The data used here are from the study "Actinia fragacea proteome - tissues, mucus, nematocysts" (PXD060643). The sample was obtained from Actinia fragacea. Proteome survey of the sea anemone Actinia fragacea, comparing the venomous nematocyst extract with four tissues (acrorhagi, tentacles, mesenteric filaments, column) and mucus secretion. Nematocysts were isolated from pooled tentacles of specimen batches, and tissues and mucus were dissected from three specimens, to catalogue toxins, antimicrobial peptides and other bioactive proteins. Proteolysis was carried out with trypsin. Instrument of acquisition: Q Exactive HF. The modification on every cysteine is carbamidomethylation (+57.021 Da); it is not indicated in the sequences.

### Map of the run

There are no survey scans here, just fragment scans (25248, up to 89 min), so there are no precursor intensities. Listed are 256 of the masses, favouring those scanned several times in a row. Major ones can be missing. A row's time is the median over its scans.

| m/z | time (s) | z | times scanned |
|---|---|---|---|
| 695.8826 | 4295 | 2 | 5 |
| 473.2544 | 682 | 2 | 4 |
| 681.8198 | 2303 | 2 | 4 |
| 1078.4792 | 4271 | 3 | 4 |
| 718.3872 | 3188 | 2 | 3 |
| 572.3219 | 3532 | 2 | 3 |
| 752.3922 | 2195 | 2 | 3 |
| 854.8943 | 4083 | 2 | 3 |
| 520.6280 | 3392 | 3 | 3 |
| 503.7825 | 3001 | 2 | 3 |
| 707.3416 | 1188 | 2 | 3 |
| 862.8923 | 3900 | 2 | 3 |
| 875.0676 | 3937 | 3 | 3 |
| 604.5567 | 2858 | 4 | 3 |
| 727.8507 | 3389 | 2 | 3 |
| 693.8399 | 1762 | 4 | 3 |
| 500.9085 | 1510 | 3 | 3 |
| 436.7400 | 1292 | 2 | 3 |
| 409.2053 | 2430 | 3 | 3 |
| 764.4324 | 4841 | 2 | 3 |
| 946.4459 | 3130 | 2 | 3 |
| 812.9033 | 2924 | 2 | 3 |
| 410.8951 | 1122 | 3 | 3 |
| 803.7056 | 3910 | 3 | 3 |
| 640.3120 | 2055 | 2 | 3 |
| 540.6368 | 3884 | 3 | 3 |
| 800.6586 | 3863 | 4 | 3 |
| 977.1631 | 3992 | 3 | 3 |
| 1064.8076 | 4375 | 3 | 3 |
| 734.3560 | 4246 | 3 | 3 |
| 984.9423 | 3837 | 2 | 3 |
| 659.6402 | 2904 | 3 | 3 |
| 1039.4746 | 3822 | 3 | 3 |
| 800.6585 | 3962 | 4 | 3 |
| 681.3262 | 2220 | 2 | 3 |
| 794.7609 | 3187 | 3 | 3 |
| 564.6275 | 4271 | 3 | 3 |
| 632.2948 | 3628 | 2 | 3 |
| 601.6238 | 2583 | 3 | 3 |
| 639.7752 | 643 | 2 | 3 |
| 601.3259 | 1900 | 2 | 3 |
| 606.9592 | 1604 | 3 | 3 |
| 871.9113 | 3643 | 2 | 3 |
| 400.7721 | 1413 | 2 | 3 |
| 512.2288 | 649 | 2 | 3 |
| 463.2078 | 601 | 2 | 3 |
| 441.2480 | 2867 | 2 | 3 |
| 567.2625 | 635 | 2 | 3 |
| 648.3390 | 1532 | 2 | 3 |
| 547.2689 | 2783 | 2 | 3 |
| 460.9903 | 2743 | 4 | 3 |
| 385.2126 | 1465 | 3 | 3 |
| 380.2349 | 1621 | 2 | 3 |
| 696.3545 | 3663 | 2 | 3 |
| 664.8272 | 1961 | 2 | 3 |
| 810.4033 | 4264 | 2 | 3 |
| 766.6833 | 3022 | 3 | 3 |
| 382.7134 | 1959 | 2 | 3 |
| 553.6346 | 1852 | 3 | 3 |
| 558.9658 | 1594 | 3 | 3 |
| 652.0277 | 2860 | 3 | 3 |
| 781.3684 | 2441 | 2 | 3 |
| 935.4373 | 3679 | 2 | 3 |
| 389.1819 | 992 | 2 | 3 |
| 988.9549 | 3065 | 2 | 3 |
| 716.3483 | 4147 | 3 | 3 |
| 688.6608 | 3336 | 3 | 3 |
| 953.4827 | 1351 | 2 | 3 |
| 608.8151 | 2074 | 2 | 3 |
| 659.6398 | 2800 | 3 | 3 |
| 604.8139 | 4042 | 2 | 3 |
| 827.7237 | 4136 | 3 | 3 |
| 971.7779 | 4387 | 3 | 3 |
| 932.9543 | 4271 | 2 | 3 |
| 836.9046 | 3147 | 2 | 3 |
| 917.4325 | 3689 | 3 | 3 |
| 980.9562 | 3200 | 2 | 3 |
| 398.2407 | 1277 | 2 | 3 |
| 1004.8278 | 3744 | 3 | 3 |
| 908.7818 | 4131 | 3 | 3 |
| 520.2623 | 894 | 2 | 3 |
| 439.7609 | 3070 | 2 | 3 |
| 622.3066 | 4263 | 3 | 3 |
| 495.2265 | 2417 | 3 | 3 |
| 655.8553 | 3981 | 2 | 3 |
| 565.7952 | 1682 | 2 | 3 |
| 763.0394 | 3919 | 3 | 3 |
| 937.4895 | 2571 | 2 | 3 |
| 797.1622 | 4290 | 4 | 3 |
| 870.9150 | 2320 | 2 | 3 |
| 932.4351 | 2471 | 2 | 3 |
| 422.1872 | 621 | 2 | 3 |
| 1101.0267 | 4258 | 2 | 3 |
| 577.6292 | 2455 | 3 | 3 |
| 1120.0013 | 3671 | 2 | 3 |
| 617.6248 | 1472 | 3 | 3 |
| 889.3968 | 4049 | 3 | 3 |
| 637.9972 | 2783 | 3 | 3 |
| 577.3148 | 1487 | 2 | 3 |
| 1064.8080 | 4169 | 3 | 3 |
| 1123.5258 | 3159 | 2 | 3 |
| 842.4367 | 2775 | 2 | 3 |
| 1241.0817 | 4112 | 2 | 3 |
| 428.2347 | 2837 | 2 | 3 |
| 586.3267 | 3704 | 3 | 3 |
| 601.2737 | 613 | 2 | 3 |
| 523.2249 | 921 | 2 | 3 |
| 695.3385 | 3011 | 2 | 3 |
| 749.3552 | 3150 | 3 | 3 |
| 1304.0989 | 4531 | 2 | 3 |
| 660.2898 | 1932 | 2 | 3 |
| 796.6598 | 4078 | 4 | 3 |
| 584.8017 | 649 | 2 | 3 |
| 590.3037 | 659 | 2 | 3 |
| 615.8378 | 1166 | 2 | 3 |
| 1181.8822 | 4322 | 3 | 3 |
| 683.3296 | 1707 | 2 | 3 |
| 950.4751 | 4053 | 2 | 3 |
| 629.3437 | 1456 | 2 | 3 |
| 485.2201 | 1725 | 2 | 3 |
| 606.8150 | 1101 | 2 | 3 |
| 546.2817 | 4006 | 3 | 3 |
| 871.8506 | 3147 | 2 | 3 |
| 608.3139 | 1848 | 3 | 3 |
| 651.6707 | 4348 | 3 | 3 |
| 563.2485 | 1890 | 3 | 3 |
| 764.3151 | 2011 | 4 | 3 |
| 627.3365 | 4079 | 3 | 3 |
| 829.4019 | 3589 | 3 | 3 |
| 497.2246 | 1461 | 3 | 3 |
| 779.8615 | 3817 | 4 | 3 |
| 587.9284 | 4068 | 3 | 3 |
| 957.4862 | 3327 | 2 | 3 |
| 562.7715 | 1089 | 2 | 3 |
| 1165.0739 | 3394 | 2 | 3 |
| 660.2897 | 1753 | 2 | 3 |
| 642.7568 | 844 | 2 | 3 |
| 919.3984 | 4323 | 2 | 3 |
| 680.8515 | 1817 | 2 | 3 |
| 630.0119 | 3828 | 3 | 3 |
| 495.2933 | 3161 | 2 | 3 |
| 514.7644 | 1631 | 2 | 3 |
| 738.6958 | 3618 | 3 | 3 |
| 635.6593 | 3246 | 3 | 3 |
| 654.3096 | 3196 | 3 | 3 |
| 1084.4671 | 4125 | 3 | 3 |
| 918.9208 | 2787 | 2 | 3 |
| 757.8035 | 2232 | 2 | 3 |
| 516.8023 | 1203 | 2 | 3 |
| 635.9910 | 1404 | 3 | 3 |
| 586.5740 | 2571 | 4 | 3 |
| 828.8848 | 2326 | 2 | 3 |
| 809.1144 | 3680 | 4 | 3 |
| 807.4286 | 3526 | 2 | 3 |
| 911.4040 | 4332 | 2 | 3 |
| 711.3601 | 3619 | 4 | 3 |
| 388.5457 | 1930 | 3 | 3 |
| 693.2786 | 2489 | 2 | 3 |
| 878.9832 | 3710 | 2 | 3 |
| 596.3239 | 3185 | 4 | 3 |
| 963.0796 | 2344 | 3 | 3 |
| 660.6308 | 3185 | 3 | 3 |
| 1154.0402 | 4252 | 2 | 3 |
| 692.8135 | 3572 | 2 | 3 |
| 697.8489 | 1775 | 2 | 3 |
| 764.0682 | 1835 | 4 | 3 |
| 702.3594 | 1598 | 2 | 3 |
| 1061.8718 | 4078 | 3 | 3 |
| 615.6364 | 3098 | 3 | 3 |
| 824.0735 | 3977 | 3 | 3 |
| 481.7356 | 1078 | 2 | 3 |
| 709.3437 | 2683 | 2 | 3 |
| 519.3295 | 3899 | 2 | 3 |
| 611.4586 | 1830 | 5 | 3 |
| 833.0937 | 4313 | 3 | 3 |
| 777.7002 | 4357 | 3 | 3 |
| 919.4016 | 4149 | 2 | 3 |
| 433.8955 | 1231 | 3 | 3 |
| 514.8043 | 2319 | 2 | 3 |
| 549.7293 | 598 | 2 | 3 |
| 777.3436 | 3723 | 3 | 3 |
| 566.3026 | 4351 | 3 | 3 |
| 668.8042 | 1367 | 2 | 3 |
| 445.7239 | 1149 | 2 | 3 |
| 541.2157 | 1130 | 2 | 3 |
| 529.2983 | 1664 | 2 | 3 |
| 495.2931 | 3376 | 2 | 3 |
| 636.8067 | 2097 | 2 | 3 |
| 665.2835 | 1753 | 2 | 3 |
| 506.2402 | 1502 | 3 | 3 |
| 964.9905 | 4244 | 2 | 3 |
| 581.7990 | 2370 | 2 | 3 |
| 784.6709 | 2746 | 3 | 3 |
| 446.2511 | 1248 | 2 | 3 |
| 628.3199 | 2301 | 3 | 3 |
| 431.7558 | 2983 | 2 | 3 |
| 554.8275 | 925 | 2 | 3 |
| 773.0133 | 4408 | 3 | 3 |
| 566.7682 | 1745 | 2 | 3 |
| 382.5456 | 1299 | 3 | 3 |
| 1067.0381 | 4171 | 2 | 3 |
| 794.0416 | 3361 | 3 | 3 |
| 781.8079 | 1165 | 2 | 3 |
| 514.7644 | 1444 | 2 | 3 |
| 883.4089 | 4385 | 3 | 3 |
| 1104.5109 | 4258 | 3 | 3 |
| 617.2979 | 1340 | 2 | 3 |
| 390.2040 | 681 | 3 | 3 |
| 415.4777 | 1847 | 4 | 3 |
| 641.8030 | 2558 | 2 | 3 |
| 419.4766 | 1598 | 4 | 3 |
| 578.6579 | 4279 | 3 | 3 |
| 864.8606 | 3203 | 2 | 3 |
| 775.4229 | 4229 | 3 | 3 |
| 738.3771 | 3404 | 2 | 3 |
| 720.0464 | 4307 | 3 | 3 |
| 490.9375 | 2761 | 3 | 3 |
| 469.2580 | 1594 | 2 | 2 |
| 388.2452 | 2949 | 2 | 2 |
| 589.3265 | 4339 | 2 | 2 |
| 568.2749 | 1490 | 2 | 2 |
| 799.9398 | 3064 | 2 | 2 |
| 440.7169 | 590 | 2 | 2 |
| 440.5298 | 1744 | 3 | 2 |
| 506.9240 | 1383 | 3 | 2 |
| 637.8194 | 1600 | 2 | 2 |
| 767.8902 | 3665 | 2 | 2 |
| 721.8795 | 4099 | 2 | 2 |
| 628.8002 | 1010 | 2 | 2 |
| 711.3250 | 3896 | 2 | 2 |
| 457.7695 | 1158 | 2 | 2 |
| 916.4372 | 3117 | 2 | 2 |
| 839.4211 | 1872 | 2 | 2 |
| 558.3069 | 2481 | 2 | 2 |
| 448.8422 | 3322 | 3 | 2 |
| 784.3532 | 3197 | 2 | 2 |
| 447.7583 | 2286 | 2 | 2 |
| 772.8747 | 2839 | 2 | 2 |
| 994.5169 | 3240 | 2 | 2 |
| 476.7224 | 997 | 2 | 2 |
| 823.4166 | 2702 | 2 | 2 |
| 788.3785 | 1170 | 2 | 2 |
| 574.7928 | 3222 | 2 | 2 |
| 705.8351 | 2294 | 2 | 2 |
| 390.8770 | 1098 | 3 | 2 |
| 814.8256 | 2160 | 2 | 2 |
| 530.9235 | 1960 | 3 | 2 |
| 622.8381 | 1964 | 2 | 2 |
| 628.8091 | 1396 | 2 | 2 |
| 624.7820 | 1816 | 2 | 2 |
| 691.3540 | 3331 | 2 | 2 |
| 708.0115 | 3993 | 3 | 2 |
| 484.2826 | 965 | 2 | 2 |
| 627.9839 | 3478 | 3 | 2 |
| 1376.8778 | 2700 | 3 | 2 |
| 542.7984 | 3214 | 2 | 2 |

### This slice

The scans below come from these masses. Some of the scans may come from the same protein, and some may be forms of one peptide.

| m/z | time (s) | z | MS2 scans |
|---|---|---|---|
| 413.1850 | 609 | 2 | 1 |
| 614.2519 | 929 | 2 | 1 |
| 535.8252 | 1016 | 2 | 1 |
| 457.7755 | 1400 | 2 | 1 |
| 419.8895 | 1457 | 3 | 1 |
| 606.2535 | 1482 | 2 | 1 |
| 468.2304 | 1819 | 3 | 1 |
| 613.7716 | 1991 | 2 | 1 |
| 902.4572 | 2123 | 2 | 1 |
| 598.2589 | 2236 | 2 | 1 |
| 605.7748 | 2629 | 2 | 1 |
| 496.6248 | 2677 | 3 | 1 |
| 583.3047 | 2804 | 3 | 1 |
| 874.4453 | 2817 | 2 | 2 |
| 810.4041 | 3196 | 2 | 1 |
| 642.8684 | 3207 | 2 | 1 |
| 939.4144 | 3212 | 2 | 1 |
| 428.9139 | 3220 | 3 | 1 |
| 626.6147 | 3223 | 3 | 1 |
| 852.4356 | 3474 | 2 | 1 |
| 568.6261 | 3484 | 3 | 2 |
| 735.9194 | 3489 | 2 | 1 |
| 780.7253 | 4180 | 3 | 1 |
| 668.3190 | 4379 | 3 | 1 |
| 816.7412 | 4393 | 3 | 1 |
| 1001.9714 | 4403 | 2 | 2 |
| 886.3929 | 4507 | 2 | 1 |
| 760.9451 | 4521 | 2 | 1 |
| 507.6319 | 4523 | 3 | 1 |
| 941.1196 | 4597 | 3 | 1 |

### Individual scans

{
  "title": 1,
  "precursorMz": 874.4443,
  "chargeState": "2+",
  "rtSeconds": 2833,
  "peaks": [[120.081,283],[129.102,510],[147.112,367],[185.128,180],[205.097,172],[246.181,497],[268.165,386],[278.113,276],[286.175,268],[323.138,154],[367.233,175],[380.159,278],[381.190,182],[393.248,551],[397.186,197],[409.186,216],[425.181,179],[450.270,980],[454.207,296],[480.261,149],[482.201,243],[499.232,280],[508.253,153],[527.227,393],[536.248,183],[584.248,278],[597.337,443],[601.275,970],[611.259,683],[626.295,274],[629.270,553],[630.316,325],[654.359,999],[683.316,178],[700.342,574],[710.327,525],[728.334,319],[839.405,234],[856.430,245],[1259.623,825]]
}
Ranked matches:
1) KLEEDLTLIEDTNSK (prob. 0.60)
2) TALPPYAVENMDSIVK (prob. 0.05)
3) another sequence or form (prob. 0.35)
From: Myosin-10-like (LOC116307794, A0A6P8J216, Actinia tenebrosa), if the peptide is right
Matched peaks for the leading candidate:
y1-H2O 129.102
y1 147.112

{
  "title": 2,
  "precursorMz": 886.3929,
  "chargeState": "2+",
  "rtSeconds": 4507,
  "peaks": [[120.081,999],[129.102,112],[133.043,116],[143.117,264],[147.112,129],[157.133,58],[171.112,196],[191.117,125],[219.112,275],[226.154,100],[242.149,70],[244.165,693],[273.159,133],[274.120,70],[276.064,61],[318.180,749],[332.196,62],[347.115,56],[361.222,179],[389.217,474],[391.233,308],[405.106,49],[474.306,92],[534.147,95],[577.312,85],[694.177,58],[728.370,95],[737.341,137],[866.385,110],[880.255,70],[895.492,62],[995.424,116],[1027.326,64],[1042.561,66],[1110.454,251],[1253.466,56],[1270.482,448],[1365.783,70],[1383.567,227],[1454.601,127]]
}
Ranked matches:
1) GIFALCDEECWFPK (prob. 0.99)
From: Myosin-10-like (LOC116307794, A0A6P8J216, Actinia tenebrosa)
Matched peaks:
imm. F 120.081
y1-H2O 129.102
imm. C(cam) 133.043
a2 143.117
y1 147.112
b2 171.112
int FA-CO 191.117
int FA 219.112
y2-H2O 226.154
y2 244.165
int LC 274.120
int CD 276.064
b3 318.180
int IFA 332.196
int CW 347.115
a4 361.222
b4 389.217
y3 391.233
int CDE 405.106
int CDEE 534.147
y4 577.312
y5 737.341
y6 866.385
y7 995.424
y8 1110.454
y9-NH3 1253.466
y9 1270.482
y10 1383.567
y11 1454.601

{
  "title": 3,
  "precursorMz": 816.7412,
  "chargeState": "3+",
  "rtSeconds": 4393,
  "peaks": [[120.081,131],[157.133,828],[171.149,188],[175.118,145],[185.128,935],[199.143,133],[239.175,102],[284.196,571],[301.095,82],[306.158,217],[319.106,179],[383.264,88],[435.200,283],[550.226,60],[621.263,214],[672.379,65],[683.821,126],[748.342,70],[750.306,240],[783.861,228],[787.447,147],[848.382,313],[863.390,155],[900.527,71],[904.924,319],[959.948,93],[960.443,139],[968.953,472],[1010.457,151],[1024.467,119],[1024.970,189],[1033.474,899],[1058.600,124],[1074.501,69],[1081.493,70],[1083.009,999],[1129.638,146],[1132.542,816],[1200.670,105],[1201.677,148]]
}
Ranked matches:
1) AIVVEQLEAEREAFLEADEMR (prob. 0.99)
From: Myosin-10-like (LOC116307794, A0A6P8J216, Actinia tenebrosa)
Matched peaks:
imm. F 120.081
a2 157.133
int VV-CO 171.149
y1 175.118
b2 185.128
int VV 199.143
b3 284.196
y2 306.158
b4 383.264
y3 435.200
y4 550.226
y5 621.263
y11++ 683.821
y12++ 748.342
y6 750.306
y13++ 783.861
y14++ 848.382
y7 863.390
y15++ 904.924
y16-H2O++ 959.948
y16-NH3++ 960.443
y16++ 968.953
y8 1010.457
y17-H2O++ 1024.467
y17-NH3++ 1024.970
y17++ 1033.474
y18-NH3++ 1074.501
y9 1081.493
y18++ 1083.009
y19++ 1132.542

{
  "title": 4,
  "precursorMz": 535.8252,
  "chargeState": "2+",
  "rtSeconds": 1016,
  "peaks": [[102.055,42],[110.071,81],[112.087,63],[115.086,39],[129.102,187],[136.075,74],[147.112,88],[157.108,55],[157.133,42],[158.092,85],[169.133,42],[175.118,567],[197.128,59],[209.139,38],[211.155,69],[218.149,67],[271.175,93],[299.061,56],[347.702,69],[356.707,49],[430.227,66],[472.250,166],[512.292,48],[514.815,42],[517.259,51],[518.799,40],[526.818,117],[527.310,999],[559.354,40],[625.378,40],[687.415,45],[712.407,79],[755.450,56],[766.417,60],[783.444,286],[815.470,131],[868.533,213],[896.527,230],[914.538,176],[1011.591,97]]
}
Ranked matches:
1) RVQQLSAIR (prob. 0.99)
From: Myosin-10-like (LOC116307794, A0A6P8J216, Actinia tenebrosa)
Matched peaks:
imm. R-NH3 112.087
y1-H2O 157.108
y1-NH3 158.092
y1 175.118
y2-NH3 271.175
b6-H2O++ 347.702
b6++ 356.707
b4 512.292
prec-H2O++ 526.818
prec-NH3++ 527.310
y5 559.354
b5 625.378
y6 687.415
b6 712.407
a7 755.450
b7-NH3 766.417
b7 783.444
y7 815.470
a8 868.533
b8 896.527
y8 914.538

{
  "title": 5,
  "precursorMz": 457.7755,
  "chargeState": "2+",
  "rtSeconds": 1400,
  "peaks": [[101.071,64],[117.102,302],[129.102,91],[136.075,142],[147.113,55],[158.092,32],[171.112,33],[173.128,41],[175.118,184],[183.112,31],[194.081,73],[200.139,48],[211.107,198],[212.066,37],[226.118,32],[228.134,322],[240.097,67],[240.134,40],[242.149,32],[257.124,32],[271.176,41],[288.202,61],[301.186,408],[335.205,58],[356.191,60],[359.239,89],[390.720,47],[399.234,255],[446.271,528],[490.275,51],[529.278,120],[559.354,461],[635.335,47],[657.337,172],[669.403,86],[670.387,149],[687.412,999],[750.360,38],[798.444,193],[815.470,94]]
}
Relative to scan 4, the neutral mass is about 156.10 Da lighter. Recurring here: scan 4's y1, y5, y6 and y7. Shifted by that mass: scan 4's b4 to 356.191 (b3 here).
Ranked matches:
1) VQQLSAIR (prob. 0.99)
From: Myosin-10-like (LOC116307794, A0A6P8J216, Actinia tenebrosa)
Matched peaks:
imm. Q 101.071
y1-NH3 158.092
y1 175.118
a2 200.139
b2-NH3 211.107
b2 228.134
int QL 242.149
int QQ 257.124
y2-NH3 271.176
y2 288.202
y6-H2O++ 335.205
b3 356.191
y3 359.239
y7-H2O++ 399.234
y4 446.271
y5 559.354
y6-H2O 669.403
y6-NH3 670.387
y6 687.412
y7-NH3 798.444
y7 815.470

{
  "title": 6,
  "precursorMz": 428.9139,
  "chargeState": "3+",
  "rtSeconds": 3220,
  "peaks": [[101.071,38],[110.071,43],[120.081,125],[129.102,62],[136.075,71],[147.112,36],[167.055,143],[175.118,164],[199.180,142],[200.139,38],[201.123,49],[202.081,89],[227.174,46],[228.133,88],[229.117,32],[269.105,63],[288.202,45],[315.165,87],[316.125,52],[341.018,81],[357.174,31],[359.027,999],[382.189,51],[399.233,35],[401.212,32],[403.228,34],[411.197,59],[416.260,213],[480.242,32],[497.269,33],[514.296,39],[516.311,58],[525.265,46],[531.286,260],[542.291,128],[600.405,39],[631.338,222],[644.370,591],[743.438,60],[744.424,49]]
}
Ranked matches:
1) INSNLVLDQLR (prob. 0.99)
From: Myosin-10-like (LOC116307794, A0A6P8J216, Actinia tenebrosa)
Matched peaks:
imm. Q 101.071
y1 175.118
a2 200.139
int LD-CO 201.123
int NS 202.081
b2 228.133
int LD 229.117
y2 288.202
b3 315.165
int NSN 316.125
int LDQ 357.174
y3-NH3 399.233
b4-H2O 411.197
y3 416.260
a5 514.296
b5-NH3 525.265
y4 531.286
b5 542.291
y5 644.370
y6 743.438

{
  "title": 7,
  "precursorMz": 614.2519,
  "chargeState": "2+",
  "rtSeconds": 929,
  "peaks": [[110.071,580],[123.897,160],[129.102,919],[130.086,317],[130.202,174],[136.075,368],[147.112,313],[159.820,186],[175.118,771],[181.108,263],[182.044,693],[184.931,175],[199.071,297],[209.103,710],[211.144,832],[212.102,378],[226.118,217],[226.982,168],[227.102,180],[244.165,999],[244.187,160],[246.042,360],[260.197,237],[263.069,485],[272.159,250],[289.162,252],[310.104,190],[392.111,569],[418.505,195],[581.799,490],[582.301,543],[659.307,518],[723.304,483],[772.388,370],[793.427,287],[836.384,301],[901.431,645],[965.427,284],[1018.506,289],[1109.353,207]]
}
Ranked matches:
1) DM[+15.9949]ELNEM[+15.9949]SAR (prob. 0.90)
From: Myosin-10-like (LOC116307794, A0A6P8J216, Actinia tenebrosa)
Matched peaks:
y1 175.118
b2-CH4SO 199.071
b2 263.069
b3 392.111
y6-CH4SO 659.307
y6 723.304
y7-CH4SO 772.388
y7 836.384
y8-CH4SO 901.431
y8 965.427

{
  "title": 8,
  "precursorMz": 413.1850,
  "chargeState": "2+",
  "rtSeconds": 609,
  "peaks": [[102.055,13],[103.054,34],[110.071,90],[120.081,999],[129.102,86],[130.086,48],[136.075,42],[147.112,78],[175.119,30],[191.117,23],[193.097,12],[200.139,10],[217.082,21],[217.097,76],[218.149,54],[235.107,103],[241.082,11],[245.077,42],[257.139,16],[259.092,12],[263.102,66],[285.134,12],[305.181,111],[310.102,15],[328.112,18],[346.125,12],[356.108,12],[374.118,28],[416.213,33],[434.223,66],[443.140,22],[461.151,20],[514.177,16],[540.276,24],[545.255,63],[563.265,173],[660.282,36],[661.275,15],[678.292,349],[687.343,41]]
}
Ranked matches:
1) FDEESAK (prob. 0.99)
From: Myosin-10-like (LOC116307794, A0A6P8J216, Actinia tenebrosa)
Matched peaks:
imm. E 102.055
imm. F 120.081
y1-H2O 129.102
y1-NH3 130.086
y1 147.112
y2-H2O 200.139
int ES 217.082
y2 218.149
a2 235.107
int EE-H2O 241.082
int DE 245.077
int EE 259.092
b2 263.102
y3 305.181
int EES-H2O 328.112
int EES 346.125
int DEE-H2O 356.108
int DEE 374.118
y4-H2O 416.213
y4 434.223
int DEES 461.151
y5-H2O 545.255
y5 563.265
y6-H2O 660.282
y6 678.292

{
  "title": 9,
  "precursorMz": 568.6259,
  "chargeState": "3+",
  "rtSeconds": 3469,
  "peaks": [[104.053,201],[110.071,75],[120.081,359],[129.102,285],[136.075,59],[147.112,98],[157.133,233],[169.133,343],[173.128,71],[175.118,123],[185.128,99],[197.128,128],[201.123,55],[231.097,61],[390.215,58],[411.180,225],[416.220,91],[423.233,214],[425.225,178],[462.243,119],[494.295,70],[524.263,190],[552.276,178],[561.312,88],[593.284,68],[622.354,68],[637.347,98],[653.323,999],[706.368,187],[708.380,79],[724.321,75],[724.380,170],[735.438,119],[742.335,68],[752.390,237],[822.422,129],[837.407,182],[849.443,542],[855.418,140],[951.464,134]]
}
Ranked matches:
1) ICHLLSMPVTEFTR (prob. 0.99)
From: Myosin-10-like (LOC116307794, A0A6P8J216, Actinia tenebrosa)
Matched peaks:
imm. M 104.053
imm. H 110.071
imm. F 120.081
int PV-CO 169.133
int LS-CO 173.128
y1 175.118
int PV 197.128
int LS 201.123
int TE 231.097
b3 411.180
y7-H2O++ 416.220
y3 423.233
y7++ 425.225
b4 524.263
y4 552.276
b5 637.347
y5 653.323
b6-H2O 706.368
b6 724.380
y6 752.390
b7-H2O 837.407
y7 849.443
b7 855.418

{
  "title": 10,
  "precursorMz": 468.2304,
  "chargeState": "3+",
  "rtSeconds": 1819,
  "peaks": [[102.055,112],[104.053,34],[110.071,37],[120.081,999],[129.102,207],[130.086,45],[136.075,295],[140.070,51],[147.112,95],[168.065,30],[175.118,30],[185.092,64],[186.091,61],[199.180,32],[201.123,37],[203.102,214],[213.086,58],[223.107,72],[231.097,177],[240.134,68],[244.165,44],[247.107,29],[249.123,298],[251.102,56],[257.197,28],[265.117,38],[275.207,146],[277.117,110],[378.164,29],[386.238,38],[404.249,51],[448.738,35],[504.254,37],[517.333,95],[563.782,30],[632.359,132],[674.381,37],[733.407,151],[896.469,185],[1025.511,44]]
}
Ranked matches:
1) FETEYTDLEKK (prob. 0.99)
From: Myosin-10-like (LOC116307794, A0A6P8J216, Actinia tenebrosa)
Matched peaks:
imm. E 102.055
imm. F 120.081
y1-H2O 129.102
y1-NH3 130.086
imm. Y 136.075
y1 147.112
int ET-CO 203.102
int ET-H2O 213.086
int ET 231.097
int YT-H2O 247.107
a2 249.123
y2-H2O 257.197
int YT 265.117
y2 275.207
b2 277.117
b3 378.164
y3-H2O 386.238
y3 404.249
y7++ 448.738
y8-H2O++ 504.254
y4 517.333
y9++ 563.782
y5 632.359
y6 733.407
y7 896.469
y8 1025.511

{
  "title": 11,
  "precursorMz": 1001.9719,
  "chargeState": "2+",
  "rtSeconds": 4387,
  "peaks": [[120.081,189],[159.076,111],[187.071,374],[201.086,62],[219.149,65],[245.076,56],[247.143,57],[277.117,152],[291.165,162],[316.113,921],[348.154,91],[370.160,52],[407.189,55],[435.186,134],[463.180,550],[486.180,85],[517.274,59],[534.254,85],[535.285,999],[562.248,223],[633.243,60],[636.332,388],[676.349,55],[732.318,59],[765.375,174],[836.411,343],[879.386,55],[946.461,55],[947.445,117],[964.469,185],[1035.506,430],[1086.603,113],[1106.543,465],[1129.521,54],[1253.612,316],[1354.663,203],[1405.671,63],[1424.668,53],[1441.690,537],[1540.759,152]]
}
Ranked matches:
1) DAEFVSTFAAQAETPFGSK (prob. 0.99)
From: Myosin-10-like (LOC116307794, A0A6P8J216, Actinia tenebrosa)
Matched peaks:
imm. F 120.081
a2 159.076
b2 187.071
int AE 201.086
int FV-CO 219.149
int FV 247.143
int EF 277.117
y3 291.165
b3 316.113
int AEF 348.154
int STFA 407.189
a4 435.186
b4 463.180
y5-H2O 517.274
a5 534.254
y5 535.285
b5 562.248
y6 636.332
b7-H2O 732.318
y7 765.375
y8 836.411
b8-H2O 879.386
y9-H2O 946.461
y9-NH3 947.445
y9 964.469
y10 1035.506
y11 1106.543
y12 1253.612
y13 1354.663
y14-NH3 1424.668
y14 1441.690
y15 1540.759

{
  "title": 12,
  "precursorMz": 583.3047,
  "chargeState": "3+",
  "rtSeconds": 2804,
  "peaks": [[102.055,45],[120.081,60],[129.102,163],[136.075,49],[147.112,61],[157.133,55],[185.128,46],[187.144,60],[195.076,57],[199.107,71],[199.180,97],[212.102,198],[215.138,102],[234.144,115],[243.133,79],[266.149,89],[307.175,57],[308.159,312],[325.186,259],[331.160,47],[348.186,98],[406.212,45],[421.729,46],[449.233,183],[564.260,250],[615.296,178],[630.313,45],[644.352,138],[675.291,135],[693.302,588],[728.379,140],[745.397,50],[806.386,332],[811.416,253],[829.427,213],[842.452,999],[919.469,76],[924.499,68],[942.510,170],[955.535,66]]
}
Ranked matches:
1) KLEEDLTLIEDTNSK (prob. 0.99)
From: Myosin-10-like (LOC116307794, A0A6P8J216, Actinia tenebrosa)
Matched peaks:
imm. E 102.055
y1-H2O 129.102
y1 147.112
int LT-CO 187.144
int LT 215.138
y2 234.144
int LE 243.133
y3-NH3 331.160
y3 348.186
b7-H2O++ 406.212
y4 449.233
y5 564.260
b5 615.296
y6-H2O 675.291
y6 693.302
b6 728.379
y7 806.386
b7-H2O 811.416
b7 829.427
y8 919.469
b8-H2O 924.499
b8 942.510

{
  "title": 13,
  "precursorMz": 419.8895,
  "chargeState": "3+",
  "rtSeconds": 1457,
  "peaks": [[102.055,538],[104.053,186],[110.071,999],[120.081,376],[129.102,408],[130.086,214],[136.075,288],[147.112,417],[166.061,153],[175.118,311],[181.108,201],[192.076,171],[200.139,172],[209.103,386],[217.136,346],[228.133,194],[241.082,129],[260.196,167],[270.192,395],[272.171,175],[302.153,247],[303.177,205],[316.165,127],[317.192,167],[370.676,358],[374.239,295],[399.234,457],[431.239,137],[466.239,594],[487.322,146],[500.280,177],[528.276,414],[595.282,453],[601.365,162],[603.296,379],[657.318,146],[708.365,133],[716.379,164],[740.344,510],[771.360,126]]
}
Ranked matches:
1) AHFSVIHYAGR (prob. 0.99)
From: Myosin-10-like (LOC116307794, A0A6P8J216, Actinia tenebrosa)
Matched peaks:
imm. H 110.071
imm. F 120.081
imm. Y 136.075
y1 175.118
a2 181.108
b2 209.103
y5++ 302.153
y3 303.177
y4 466.239
y5 603.296
y6 716.379
Probable co-eluting peptide: RLEEENINLK, 3+, precursor 419.90. Ions: y1 147.112, y2 260.196, b2 270.192, y3 374.239, b3 399.234, y4 487.322, b4 528.276, y5 601.365, b5 657.318, b6 771.360

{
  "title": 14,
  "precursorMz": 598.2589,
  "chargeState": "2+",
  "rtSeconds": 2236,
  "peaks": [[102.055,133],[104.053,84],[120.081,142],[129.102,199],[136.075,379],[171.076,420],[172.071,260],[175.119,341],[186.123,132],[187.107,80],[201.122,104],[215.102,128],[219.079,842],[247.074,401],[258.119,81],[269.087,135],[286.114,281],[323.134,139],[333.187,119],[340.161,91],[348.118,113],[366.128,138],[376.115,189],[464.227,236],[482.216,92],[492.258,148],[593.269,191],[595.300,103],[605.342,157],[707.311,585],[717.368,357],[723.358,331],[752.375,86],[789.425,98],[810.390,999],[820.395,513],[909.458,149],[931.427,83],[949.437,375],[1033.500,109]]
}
Ranked matches:
1) DMELNEMSAR (prob. 0.99)
From: Myosin-10-like (LOC116307794, A0A6P8J216, Actinia tenebrosa)
Matched peaks:
imm. E 102.055
imm. M 104.053
y1 175.119
a2 219.079
b2 247.074
y3 333.187
a3 348.118
b3 376.115
y4 464.227
y5 593.269
y6 707.311
y7 820.395
y8-H2O 931.427
y8 949.437

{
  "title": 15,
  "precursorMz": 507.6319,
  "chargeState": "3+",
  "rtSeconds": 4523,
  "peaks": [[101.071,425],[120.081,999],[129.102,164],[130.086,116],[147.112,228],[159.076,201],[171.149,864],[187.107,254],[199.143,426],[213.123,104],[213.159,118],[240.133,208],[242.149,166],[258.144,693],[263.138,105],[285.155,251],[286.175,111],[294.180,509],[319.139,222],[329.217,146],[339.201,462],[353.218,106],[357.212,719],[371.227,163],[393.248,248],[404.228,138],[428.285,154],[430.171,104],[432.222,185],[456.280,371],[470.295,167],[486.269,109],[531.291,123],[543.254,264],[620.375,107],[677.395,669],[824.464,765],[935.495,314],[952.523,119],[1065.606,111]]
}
Ranked matches:
1) VVSAVLQFGNLVFK (prob. 0.99)
From: Myosin-10-like (LOC116307794, A0A6P8J216, Actinia tenebrosa)
Matched peaks:
imm. Q 101.071
imm. F 120.081
y1-H2O 129.102
y1-NH3 130.086
y1 147.112
int SA 159.076
a2 171.149
int VS 187.107
b2 199.143
int VL 213.159
int VSA-H2O 240.133
int LQ 242.149
int VSA 258.144
int GNL 285.155
b3 286.175
y2 294.180
int FGN 319.139
a4 329.217
y6++ 339.201
b4 357.212
int SAVL 371.227
y3 393.248
a5 428.285
int FGNL 432.222
b5 456.280
y5 620.375
y6 677.395
y7 824.464
y8-NH3 935.495
y8 952.523
y9 1065.606

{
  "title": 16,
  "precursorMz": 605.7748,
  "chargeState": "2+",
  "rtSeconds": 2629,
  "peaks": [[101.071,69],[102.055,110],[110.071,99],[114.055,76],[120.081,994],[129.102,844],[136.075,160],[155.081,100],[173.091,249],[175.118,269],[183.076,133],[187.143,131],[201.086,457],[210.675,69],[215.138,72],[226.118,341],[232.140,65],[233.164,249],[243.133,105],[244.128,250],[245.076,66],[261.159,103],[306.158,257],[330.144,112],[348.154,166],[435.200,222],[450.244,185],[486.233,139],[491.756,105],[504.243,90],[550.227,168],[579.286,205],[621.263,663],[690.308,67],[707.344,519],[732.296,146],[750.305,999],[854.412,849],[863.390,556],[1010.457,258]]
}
Relative to scan 3, this peptide measures about 1237.67 Da lighter. Shared peaks include scan 3's y1, y2, y3, y4, y5, y6, y7 and y8.
Ranked matches:
1) EAFLEADEMR (prob. 0.99)
From: Myosin-10-like (LOC116307794, A0A6P8J216, Actinia tenebrosa)
Matched peaks:
a1 102.055
imm. F 120.081
a2 173.091
y1 175.118
b2-H2O 183.076
b2 201.086
int LE-CO 215.138
int FL-CO 233.164
int LE 243.133
int DE 245.076
int FL 261.159
y2 306.158
b3-H2O 330.144
b3 348.154
y3 435.200
y4 550.227
y5 621.263
y6-H2O 732.296
y6 750.305
y7 863.390
y8 1010.457

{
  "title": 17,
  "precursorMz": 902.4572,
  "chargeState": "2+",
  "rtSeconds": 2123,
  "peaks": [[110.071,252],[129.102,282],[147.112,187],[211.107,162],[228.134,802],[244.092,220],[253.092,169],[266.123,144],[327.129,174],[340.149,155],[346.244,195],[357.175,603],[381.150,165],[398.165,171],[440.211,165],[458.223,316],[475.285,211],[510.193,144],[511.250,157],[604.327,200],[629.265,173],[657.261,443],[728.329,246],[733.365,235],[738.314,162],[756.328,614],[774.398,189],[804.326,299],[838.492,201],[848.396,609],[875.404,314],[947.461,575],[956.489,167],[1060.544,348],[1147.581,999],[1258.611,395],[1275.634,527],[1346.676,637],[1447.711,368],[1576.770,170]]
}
Ranked matches:
1) LNETAQSLVDEEEKAK (prob. 0.99)
From: Myosin-10-like (LOC116307794, A0A6P8J216, Actinia tenebrosa)
Matched peaks:
y1-H2O 129.102
y1 147.112
b2-NH3 211.107
b2 228.134
int NE 244.092
b3-NH3 340.149
y3 346.244
b3 357.175
b4-H2O 440.211
b4 458.223
y4 475.285
b5-H2O 511.250
y5 604.327
y6 733.365
y7 848.396
y8 947.461
b9 956.489
y9 1060.544
y10 1147.581
y11-NH3 1258.611
y11 1275.634
y12 1346.676
y13 1447.711
y14 1576.770

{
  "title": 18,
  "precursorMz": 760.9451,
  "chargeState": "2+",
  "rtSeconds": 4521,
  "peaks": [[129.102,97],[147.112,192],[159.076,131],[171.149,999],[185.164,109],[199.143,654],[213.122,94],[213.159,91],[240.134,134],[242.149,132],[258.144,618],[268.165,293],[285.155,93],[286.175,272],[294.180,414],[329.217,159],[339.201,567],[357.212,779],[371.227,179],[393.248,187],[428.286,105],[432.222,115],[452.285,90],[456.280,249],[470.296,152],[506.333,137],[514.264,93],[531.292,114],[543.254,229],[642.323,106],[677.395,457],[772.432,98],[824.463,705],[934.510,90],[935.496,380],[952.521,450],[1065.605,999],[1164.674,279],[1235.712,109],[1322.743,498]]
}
Same neutral mass as scan 15, at another charge and at about the same time. The peaks in common include that scan's b5, y1, y2, y3, y6, y7, y8 and y9.
Ranked matches:
1) VVSAVLQFGNLVFK (prob. 0.99)
From: Myosin-10-like (LOC116307794, A0A6P8J216, Actinia tenebrosa)
Matched peaks:
y1-H2O 129.102
y1 147.112
int SA 159.076
a2 171.149
int VL-CO 185.164
b2 199.143
int VL 213.159
int VSA-H2O 240.134
int LQ 242.149
int VSA 258.144
b3-H2O 268.165
int GNL 285.155
b3 286.175
y2 294.180
a4 329.217
b4-H2O 339.201
b4 357.212
int SAVL 371.227
y3 393.248
a5 428.286
int FGNL 432.222
b5 456.280
y4 506.333
y6 677.395
y7 824.463
y8-NH3 935.496
y8 952.521
y9 1065.605
y10 1164.674
y11 1235.712
y12 1322.743

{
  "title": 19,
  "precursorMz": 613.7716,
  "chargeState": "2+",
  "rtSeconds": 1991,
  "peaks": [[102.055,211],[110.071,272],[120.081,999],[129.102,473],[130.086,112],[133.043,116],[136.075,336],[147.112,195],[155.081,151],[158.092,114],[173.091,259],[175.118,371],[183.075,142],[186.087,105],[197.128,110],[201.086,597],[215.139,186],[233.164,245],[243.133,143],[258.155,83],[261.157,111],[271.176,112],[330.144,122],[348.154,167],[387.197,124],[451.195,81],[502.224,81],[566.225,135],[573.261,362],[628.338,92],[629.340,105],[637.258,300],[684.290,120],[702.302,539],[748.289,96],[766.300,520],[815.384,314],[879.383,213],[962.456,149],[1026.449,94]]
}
Compared with scan 16, the neutral mass is about 15.99 Da heavier. The peaks in common include that scan's b2, b3 and y1. Moved by the same mass: scan 16's y3 to 451.195, y4 to 566.225, y5 to 637.258, y6 to 766.300, y7 to 879.383.
Ranked matches:
1) EAFLEADEM[+15.9949]R (prob. 0.99)
From: Myosin-10-like (LOC116307794, A0A6P8J216, Actinia tenebrosa)
Matched peaks:
a1 102.055
imm. F 120.081
y1-NH3 158.092
a2 173.091
y1 175.118
b2-H2O 183.075
b2 201.086
int LE-CO 215.139
int FL-CO 233.164
int LE 243.133
y2-CH4SO 258.155
int FL 261.157
b3-H2O 330.144
b3 348.154
y3-CH4SO 387.197
y3 451.195
y4-CH4SO 502.224
y4 566.225
y5-CH4SO 573.261
y5 637.258
y6-CH4SO 702.302
y6-H2O 748.289
y6 766.300
y7-CH4SO 815.384
y7 879.383
y8-CH4SO 962.456
y8 1026.449

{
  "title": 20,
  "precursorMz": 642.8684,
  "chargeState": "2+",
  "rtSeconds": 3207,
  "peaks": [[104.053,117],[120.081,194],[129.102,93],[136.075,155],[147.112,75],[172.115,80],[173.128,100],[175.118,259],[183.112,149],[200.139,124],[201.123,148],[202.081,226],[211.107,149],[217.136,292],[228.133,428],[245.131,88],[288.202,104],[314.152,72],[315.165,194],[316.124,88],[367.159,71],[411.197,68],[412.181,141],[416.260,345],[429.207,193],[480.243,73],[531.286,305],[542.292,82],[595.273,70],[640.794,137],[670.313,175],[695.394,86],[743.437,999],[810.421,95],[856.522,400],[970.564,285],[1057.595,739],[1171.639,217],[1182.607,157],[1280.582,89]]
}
The same neutral mass as scan 6, in a different charge state and at about the same time. Shared peaks include that scan's b2, b3, b5, y1, y2, y3, y4 and y6.
Ranked matches:
1) INSNLVLDQLR (prob. 0.99)
From: Myosin-10-like (LOC116307794, A0A6P8J216, Actinia tenebrosa)
Matched peaks:
y1 175.118
a2 200.139
int NS 202.081
b2-NH3 211.107
b2 228.133
y2 288.202
b3 315.165
int NSN 316.124
b4-H2O 411.197
b4-NH3 412.181
y3 416.260
b4 429.207
y4 531.286
b5 542.292
y6 743.437
y7 856.522
y8 970.564
y9 1057.595
y10 1171.639

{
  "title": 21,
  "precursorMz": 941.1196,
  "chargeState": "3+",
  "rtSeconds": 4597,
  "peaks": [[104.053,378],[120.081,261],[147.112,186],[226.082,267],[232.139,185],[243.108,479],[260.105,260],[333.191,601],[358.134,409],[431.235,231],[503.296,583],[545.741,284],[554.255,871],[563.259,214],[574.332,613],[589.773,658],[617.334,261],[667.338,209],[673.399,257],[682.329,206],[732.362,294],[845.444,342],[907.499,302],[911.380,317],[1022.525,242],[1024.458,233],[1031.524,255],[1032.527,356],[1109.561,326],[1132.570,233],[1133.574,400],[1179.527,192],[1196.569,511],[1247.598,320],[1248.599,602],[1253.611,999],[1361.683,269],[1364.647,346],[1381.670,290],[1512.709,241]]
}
Ranked matches:
1) NQDPLNDNITALMQGSSDSFVAGLWK (prob. 0.99)
From: Myosin-10-like (LOC116307794, A0A6P8J216, Actinia tenebrosa)
Matched peaks:
imm. M 104.053
imm. F 120.081
y1 147.112
b2-NH3 226.082
b2 243.108
int MQ 260.105
y2 333.191
b3 358.134
y4 503.296
int PLNDN 554.255
y5 574.332
int PLNDNI 667.338
y6 673.399
y13-H2O++ 682.329
y8 907.499
b8 911.380
y9 1022.525
b9 1024.458
y10 1109.561
b11-NH3 1179.527
y12 1253.611
y13-NH3 1364.647
y13 1381.670
y14 1512.709

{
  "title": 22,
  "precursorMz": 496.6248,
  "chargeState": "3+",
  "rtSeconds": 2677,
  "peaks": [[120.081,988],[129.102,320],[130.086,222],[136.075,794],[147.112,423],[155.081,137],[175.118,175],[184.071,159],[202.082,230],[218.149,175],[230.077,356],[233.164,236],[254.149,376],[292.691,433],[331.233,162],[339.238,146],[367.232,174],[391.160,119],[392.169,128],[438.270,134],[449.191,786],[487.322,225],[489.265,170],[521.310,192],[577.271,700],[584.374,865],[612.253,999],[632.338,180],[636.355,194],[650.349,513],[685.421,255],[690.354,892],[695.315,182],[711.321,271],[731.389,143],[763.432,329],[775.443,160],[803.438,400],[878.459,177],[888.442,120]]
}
Ranked matches:
1) QRYELLTPGVIAK (prob. 0.99)
From: Myosin-10-like (LOC116307794, A0A6P8J216, Actinia tenebrosa)
Matched peaks:
y1-H2O 129.102
y1-NH3 130.086
imm. Y 136.075
y1 147.112
int PG 155.081
y2 218.149
int PGV 254.149
y6++ 292.691
y3 331.233
int PGVI 367.232
int PGVIA 438.270
y5 487.322
b4 577.271
y6 584.374
y7 685.421
b5 690.354
a6 775.443
b6 803.438

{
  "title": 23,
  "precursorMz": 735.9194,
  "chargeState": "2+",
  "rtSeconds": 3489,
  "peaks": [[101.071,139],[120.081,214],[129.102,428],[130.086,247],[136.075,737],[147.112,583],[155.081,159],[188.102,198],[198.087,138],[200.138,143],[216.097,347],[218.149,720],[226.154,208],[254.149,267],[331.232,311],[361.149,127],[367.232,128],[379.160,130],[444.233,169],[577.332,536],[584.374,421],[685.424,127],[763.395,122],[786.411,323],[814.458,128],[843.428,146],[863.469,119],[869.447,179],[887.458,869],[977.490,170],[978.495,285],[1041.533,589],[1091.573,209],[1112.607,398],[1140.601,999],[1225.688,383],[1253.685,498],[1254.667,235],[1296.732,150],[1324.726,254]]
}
Relative to scan 22, the neutral mass is about 17.03 Da lighter. Recurring here: scan 22's y1, y2, y3, y6 and y7. Shifted by that mass: scan 22's b6 to 786.411.
Ranked matches:
1) [-17.0265]-QRYELLTPGVIAK (prob. 0.98)
From: Myosin-10-like (LOC116307794, A0A6P8J216, Actinia tenebrosa)
Matched peaks:
imm. Q 101.071
y1-H2O 129.102
y1-NH3 130.086
imm. Y 136.075
y1 147.112
int PG 155.081
y2-H2O 200.138
y2 218.149
int PGV 254.149
y3 331.232
int PGVI 367.232
b7++ 444.233
y6 584.374
y7 685.424
b6 786.411
b7-H2O 869.447
b7 887.458
b9 1041.533
a10 1112.607
b10 1140.601
a11 1225.688
b11 1253.685
a12 1296.732
b12 1324.726

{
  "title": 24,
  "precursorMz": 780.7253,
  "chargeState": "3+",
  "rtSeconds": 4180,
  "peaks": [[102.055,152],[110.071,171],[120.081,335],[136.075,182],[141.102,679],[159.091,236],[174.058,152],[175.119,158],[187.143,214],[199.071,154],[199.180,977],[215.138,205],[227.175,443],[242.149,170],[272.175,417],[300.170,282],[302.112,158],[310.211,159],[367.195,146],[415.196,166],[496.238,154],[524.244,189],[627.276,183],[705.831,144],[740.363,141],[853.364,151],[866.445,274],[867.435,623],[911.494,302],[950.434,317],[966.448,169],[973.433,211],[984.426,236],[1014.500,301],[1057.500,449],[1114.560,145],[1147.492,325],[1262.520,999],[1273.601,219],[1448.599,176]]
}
Ranked matches:
1) LQQLFNHTMFILEQEEYR picked at isotope +1 (prob. 0.55)
2) another sequence or form (prob. 0.45)
From: Myosin-10-like (LOC116307794, A0A6P8J216, Actinia tenebrosa), if the peptide is right
Matched peaks:
imm. E 102.055
imm. H 110.071
imm. F 120.081
imm. Y 136.075
y1 175.119
b2 242.149
y6 853.364
y7 966.448

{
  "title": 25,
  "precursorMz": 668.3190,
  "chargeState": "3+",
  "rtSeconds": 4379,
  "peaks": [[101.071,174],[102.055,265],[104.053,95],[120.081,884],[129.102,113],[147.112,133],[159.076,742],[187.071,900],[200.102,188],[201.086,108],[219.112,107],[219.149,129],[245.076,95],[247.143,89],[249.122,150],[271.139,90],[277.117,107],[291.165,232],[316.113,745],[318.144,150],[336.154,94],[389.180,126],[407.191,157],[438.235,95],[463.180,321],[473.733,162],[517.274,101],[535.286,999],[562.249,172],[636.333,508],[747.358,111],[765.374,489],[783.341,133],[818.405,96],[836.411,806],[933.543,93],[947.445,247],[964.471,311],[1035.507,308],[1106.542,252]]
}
The same neutral mass as scan 11, in a different charge state and at about the same time. Shared peaks include scan 11's y3, y5, y6, y7, y8, y9, y10 and y11.
Ranked matches:
1) DAEFVSTFAAQAETPFGSK (prob. 0.99)
From: Myosin-10-like (LOC116307794, A0A6P8J216, Actinia tenebrosa)
Matched peaks:
imm. Q 101.071
imm. E 102.055
imm. F 120.081
y1-H2O 129.102
y1 147.112
a2 159.076
b2 187.071
int AQ 200.102
int AE 201.086
int FA 219.112
int FV-CO 219.149
int FV 247.143
int TF 249.122
int AAQ 271.139
int EF 277.117
y3 291.165
b3 316.113
int STF-H2O 318.144
int STF 336.154
int PFGS 389.180
int STFA 407.191
y4 438.235
b4 463.180
y9-H2O++ 473.733
y5-H2O 517.274
y5 535.286
b5 562.249
y6 636.333
y7-H2O 747.358
y7 765.374
y8-H2O 818.405
y8 836.411
y9-NH3 947.445
y9 964.471
y10 1035.507
y11 1106.542

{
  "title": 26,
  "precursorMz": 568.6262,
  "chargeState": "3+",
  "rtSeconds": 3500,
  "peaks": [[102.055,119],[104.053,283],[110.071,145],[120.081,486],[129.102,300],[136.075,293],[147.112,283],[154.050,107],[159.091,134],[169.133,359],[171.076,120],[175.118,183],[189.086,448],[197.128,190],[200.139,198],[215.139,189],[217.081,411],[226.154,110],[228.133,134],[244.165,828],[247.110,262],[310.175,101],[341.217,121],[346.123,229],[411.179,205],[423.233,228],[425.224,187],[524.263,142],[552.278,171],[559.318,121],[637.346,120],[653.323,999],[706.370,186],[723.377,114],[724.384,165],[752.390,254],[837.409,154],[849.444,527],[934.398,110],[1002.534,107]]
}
Same precursor as scan 9. Shared peaks include that scan's b6, y1, y3, y4, y5, y6, y7 and y7++.
Ranked matches:
1) ICHLLSMPVTEFTR (prob. 0.99)
From: Myosin-10-like (LOC116307794, A0A6P8J216, Actinia tenebrosa)
Matched peaks:
imm. E 102.055
imm. M 104.053
imm. H 110.071
imm. F 120.081
int PV-CO 169.133
y1 175.118
int PV 197.128
b5-H2O++ 310.175
b3 411.179
y3 423.233
y7++ 425.224
b4 524.263
y4 552.278
b5 637.346
y5 653.323
b6-H2O 706.370
b6 724.384
y6 752.390
b7-H2O 837.409
y7 849.444

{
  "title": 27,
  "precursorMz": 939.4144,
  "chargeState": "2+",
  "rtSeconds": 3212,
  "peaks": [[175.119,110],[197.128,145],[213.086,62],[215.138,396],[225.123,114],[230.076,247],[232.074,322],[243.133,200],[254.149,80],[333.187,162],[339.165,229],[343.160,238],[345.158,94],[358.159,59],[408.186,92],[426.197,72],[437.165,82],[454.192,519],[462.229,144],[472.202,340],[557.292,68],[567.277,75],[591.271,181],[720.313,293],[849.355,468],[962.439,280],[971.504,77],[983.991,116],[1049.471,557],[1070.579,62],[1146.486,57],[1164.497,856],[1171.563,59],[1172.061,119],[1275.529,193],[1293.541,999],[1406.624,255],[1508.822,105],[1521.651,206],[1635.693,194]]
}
Ranked matches:
1) EINDLEDSLEEEESAR (prob. 0.99)
From: Myosin-10-like (LOC116307794, A0A6P8J216, Actinia tenebrosa)
Matched peaks:
y1 175.119
a2 215.138
b2-H2O 225.123
int ND 230.076
b2 243.133
y3 333.187
b3-H2O 339.165
int IND 343.160
int DLE 358.159
b4-H2O 454.192
y4 462.229
b4 472.202
b5-H2O 567.277
y5 591.271
y6 720.313
y7 849.355
y8 962.439
y9 1049.471
y10-H2O 1146.486
y10 1164.497
y11-H2O 1275.529
y11 1293.541
y12 1406.624
y13 1521.651
y14 1635.693

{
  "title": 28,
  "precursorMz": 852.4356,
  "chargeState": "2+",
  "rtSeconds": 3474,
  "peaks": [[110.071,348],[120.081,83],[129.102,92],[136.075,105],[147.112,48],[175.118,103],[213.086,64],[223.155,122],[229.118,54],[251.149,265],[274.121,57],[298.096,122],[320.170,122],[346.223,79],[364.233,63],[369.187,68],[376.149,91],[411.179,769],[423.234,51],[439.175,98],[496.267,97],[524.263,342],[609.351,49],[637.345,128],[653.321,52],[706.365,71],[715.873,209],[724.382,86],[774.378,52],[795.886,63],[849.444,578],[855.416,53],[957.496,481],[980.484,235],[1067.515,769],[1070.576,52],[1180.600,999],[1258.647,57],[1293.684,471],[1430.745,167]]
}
Same neutral mass as scan 26, in a different charge state and at about the same time. Recurring here: scan 26's b3, b4, b5, b6, y1, y3, y5 and y7.
Ranked matches:
1) ICHLLSMPVTEFTR (prob. 0.99)
From: Myosin-10-like (LOC116307794, A0A6P8J216, Actinia tenebrosa)
Matched peaks:
imm. H 110.071
imm. F 120.081
y1 175.118
int HL-CO 223.155
int HL 251.149
b2 274.121
int CH 298.096
int HLL 364.233
b3 411.179
y3 423.234
a4 496.267
b4 524.263
a5 609.351
b5 637.345
y5 653.321
b6-H2O 706.365
y12++ 715.873
b6 724.382
y13++ 795.886
y7 849.444
b7 855.416
y8 980.484
y9 1067.515
y10 1180.600
y11 1293.684
y12 1430.745

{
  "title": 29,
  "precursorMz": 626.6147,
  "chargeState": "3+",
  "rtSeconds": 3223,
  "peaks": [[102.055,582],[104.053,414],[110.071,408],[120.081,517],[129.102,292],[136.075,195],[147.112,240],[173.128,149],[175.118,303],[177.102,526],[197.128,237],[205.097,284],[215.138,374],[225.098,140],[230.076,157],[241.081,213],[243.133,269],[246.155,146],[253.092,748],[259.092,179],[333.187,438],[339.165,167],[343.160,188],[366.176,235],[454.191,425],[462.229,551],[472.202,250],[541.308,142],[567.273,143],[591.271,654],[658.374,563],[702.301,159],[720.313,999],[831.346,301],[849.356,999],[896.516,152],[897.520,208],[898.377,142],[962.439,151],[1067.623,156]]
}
The same neutral mass as scan 27, in a different charge state and at about the same time. Recurring here: scan 27's b4, y1, y3, y4, y5, y6, y7 and y8.
Ranked matches:
1) EINDLEDSLEEEESAR (prob. 0.99)
From: Myosin-10-like (LOC116307794, A0A6P8J216, Actinia tenebrosa)
Matched peaks:
a1 102.055
y1 175.118
a2 215.138
int ND 230.076
int EE-H2O 241.081
b2 243.133
y2 246.155
int EE 259.092
y3 333.187
b3-H2O 339.165
int IND 343.160
b4-H2O 454.191
y4 462.229
b4 472.202
b5-H2O 567.273
y5 591.271
y6-H2O 702.301
y6 720.313
y7-H2O 831.346
y7 849.356
b8-H2O 898.377
y8 962.439

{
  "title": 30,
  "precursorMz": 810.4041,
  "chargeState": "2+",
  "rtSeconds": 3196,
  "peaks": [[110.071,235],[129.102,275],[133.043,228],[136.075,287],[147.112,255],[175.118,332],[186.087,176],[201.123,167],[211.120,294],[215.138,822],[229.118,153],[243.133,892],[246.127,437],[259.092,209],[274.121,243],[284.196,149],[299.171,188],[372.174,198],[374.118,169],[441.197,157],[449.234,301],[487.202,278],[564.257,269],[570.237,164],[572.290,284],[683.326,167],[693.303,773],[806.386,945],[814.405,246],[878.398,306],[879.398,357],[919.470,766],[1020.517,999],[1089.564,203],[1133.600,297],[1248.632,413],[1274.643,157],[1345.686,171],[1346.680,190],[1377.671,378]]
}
Compared with scan 12, the neutral mass is about 128.10 Da lighter. The peaks in common include that scan's y1, y4, y5, y6, y7 and y8. Shifted by that mass: scan 12's b5 to 487.202 (b4 here).
Ranked matches:
1) LEEDLTLIEDTNSK (prob. 0.99)
From: Myosin-10-like (LOC116307794, A0A6P8J216, Actinia tenebrosa)
Matched peaks:
y1-H2O 129.102
y1 147.112
int DL-CO 201.123
a2 215.138
int DL 229.118
b2 243.133
int EE 259.092
b3 372.174
int EED 374.118
y4 449.234
b4 487.202
y5 564.257
b6-H2O 683.326
y6 693.303
y7 806.386
y8 919.470
y9 1020.517
y10 1133.600
y11 1248.632
y12 1377.671

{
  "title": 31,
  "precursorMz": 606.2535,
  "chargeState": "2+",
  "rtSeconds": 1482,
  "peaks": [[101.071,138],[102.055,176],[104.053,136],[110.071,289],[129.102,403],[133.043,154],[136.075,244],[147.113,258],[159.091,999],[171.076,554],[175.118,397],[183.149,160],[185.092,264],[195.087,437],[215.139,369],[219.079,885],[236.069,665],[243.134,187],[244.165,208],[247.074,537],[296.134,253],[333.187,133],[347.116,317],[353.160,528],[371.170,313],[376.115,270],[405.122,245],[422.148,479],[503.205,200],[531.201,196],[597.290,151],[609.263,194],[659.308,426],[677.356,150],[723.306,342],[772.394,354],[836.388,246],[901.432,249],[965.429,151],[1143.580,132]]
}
Compared with scan 7, the neutral mass is about 16.00 Da lighter. Shared peaks include that scan's y1, y6, y7 and y8. Shifted by that mass: that scan's b2 to 247.074, b3 to 376.115.
Ranked matches:
1) DMELNEM[+15.9949]SAR (prob. 0.99)
From: Myosin-10-like (LOC116307794, A0A6P8J216, Actinia tenebrosa)
Matched peaks:
imm. E 102.055
imm. M 104.053
y1 175.118
a2 219.079
b2 247.074
y3 333.187
b3 376.115
y5 609.263
y6-CH4SO 659.308
y6 723.306
y7-CH4SO 772.394
y7 836.388
y8-CH4SO 901.432
y8 965.429

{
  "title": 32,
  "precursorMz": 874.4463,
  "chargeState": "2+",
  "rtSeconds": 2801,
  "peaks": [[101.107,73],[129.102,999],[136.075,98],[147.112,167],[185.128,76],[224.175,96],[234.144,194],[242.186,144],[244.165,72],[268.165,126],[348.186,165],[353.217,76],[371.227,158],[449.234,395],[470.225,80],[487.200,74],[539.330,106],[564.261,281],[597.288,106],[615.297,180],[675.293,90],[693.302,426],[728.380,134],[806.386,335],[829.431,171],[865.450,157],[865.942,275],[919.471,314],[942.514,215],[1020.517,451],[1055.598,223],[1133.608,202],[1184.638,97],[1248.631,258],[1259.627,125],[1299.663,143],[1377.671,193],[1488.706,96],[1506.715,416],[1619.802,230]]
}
The same neutral mass as scan 12, in a different charge state and at about the same time. Recurring here: that scan's y1, y2, y3, y4, y5, y6, y7 and y8.
Ranked matches:
1) KLEEDLTLIEDTNSK (prob. 0.90)
From: Myosin-10-like (LOC116307794, A0A6P8J216, Actinia tenebrosa)
Matched peaks:
a1 101.107
y1-H2O 129.102
y1 147.112
b2-H2O 224.175
y2 234.144
b2 242.186
y3 348.186
b3-H2O 353.217
b3 371.227
y4 449.234
int LEED 487.200
y5 564.261
b5-H2O 597.288
b5 615.297
y6-H2O 675.293
y6 693.302
b6 728.380
y7 806.386
b7 829.431
prec-H2O++ 865.450
prec-NH3++ 865.942
y8 919.471
b8 942.514
y9 1020.517
b9 1055.598
y10 1133.608
b10 1184.638
y11 1248.631
b11 1299.663
y12 1377.671
y13-H2O 1488.706
y13 1506.715
y14 1619.802

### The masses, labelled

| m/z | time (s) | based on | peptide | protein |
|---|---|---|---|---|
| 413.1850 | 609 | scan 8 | FDEESAK | Myosin-10-like (A0A6P8J216) |
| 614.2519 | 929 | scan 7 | DM[+15.9949]ELNEM[+15.9949]SAR | Myosin-10-like (A0A6P8J216) |
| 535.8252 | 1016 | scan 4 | RVQQLSAIR | Myosin-10-like (A0A6P8J216) |
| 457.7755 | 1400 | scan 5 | VQQLSAIR | Myosin-10-like (A0A6P8J216) |
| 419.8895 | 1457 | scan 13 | AHFSVIHYAGR | Myosin-10-like (A0A6P8J216) |
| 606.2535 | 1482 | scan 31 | DMELNEM[+15.9949]SAR | Myosin-10-like (A0A6P8J216) |
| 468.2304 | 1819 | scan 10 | FETEYTDLEKK | Myosin-10-like (A0A6P8J216) |
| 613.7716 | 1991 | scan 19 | EAFLEADEM[+15.9949]R | Myosin-10-like (A0A6P8J216) |
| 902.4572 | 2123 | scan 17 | LNETAQSLVDEEEKAK | Myosin-10-like (A0A6P8J216) |
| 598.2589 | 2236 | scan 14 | DMELNEMSAR | Myosin-10-like (A0A6P8J216) |
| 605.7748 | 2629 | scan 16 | EAFLEADEMR | Myosin-10-like (A0A6P8J216) |
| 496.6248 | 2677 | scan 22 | QRYELLTPGVIAK | Myosin-10-like (A0A6P8J216) |
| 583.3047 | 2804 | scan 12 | KLEEDLTLIEDTNSK | Myosin-10-like (A0A6P8J216) |
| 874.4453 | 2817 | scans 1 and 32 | KLEEDLTLIEDTNSK | Myosin-10-like (A0A6P8J216) |
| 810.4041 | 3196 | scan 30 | LEEDLTLIEDTNSK | Myosin-10-like (A0A6P8J216) |
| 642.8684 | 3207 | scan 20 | INSNLVLDQLR | Myosin-10-like (A0A6P8J216) |
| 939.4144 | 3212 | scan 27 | EINDLEDSLEEEESAR | Myosin-10-like (A0A6P8J216) |
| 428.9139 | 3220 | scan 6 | INSNLVLDQLR | Myosin-10-like (A0A6P8J216) |
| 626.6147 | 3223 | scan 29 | EINDLEDSLEEEESAR | Myosin-10-like (A0A6P8J216) |
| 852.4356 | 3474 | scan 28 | ICHLLSMPVTEFTR | Myosin-10-like (A0A6P8J216) |
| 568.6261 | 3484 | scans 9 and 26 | ICHLLSMPVTEFTR | Myosin-10-like (A0A6P8J216) |
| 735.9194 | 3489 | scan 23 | [-17.0265]-QRYELLTPGVIAK | Myosin-10-like (A0A6P8J216) |
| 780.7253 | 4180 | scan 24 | LQQLFNHTMFILEQEEYR picked at isotope +1 (uncertain) | Myosin-10-like (A0A6P8J216), if the peptide is right |
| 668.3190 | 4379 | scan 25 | DAEFVSTFAAQAETPFGSK | Myosin-10-like (A0A6P8J216) |
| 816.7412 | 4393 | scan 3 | AIVVEQLEAEREAFLEADEMR | Myosin-10-like (A0A6P8J216) |
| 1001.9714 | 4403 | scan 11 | DAEFVSTFAAQAETPFGSK | Myosin-10-like (A0A6P8J216) |
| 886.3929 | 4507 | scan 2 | GIFALCDEECWFPK | Myosin-10-like (A0A6P8J216) |
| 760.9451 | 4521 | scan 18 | VVSAVLQFGNLVFK | Myosin-10-like (A0A6P8J216) |
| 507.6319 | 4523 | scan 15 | VVSAVLQFGNLVFK | Myosin-10-like (A0A6P8J216) |
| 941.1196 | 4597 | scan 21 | NQDPLNDNITALMQGSSDSFVAGLWK | Myosin-10-like (A0A6P8J216) |

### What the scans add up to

- Scans 2, 3, 4, 5, 6, 7, 8, 9, 10, 11, 12, 13, 14, 15, 16, 17, 18, 19, 20, 21, 22, 23, 25, 26, 27, 28, 29, 30, 31 and 32: 19 peptides of Myosin-10-like (LOC116307794, A0A6P8J216, Actinia tenebrosa). These scans cover residues 346-359, 378-391, 524-537, 566-576, 588-632, 678-688, 714-726, 797-805, 859-869, 878-898, 939-954, 970-984, 996-1011 and 1077-1093 of its 1961 residues. Scans 1 and 24 may belong here too.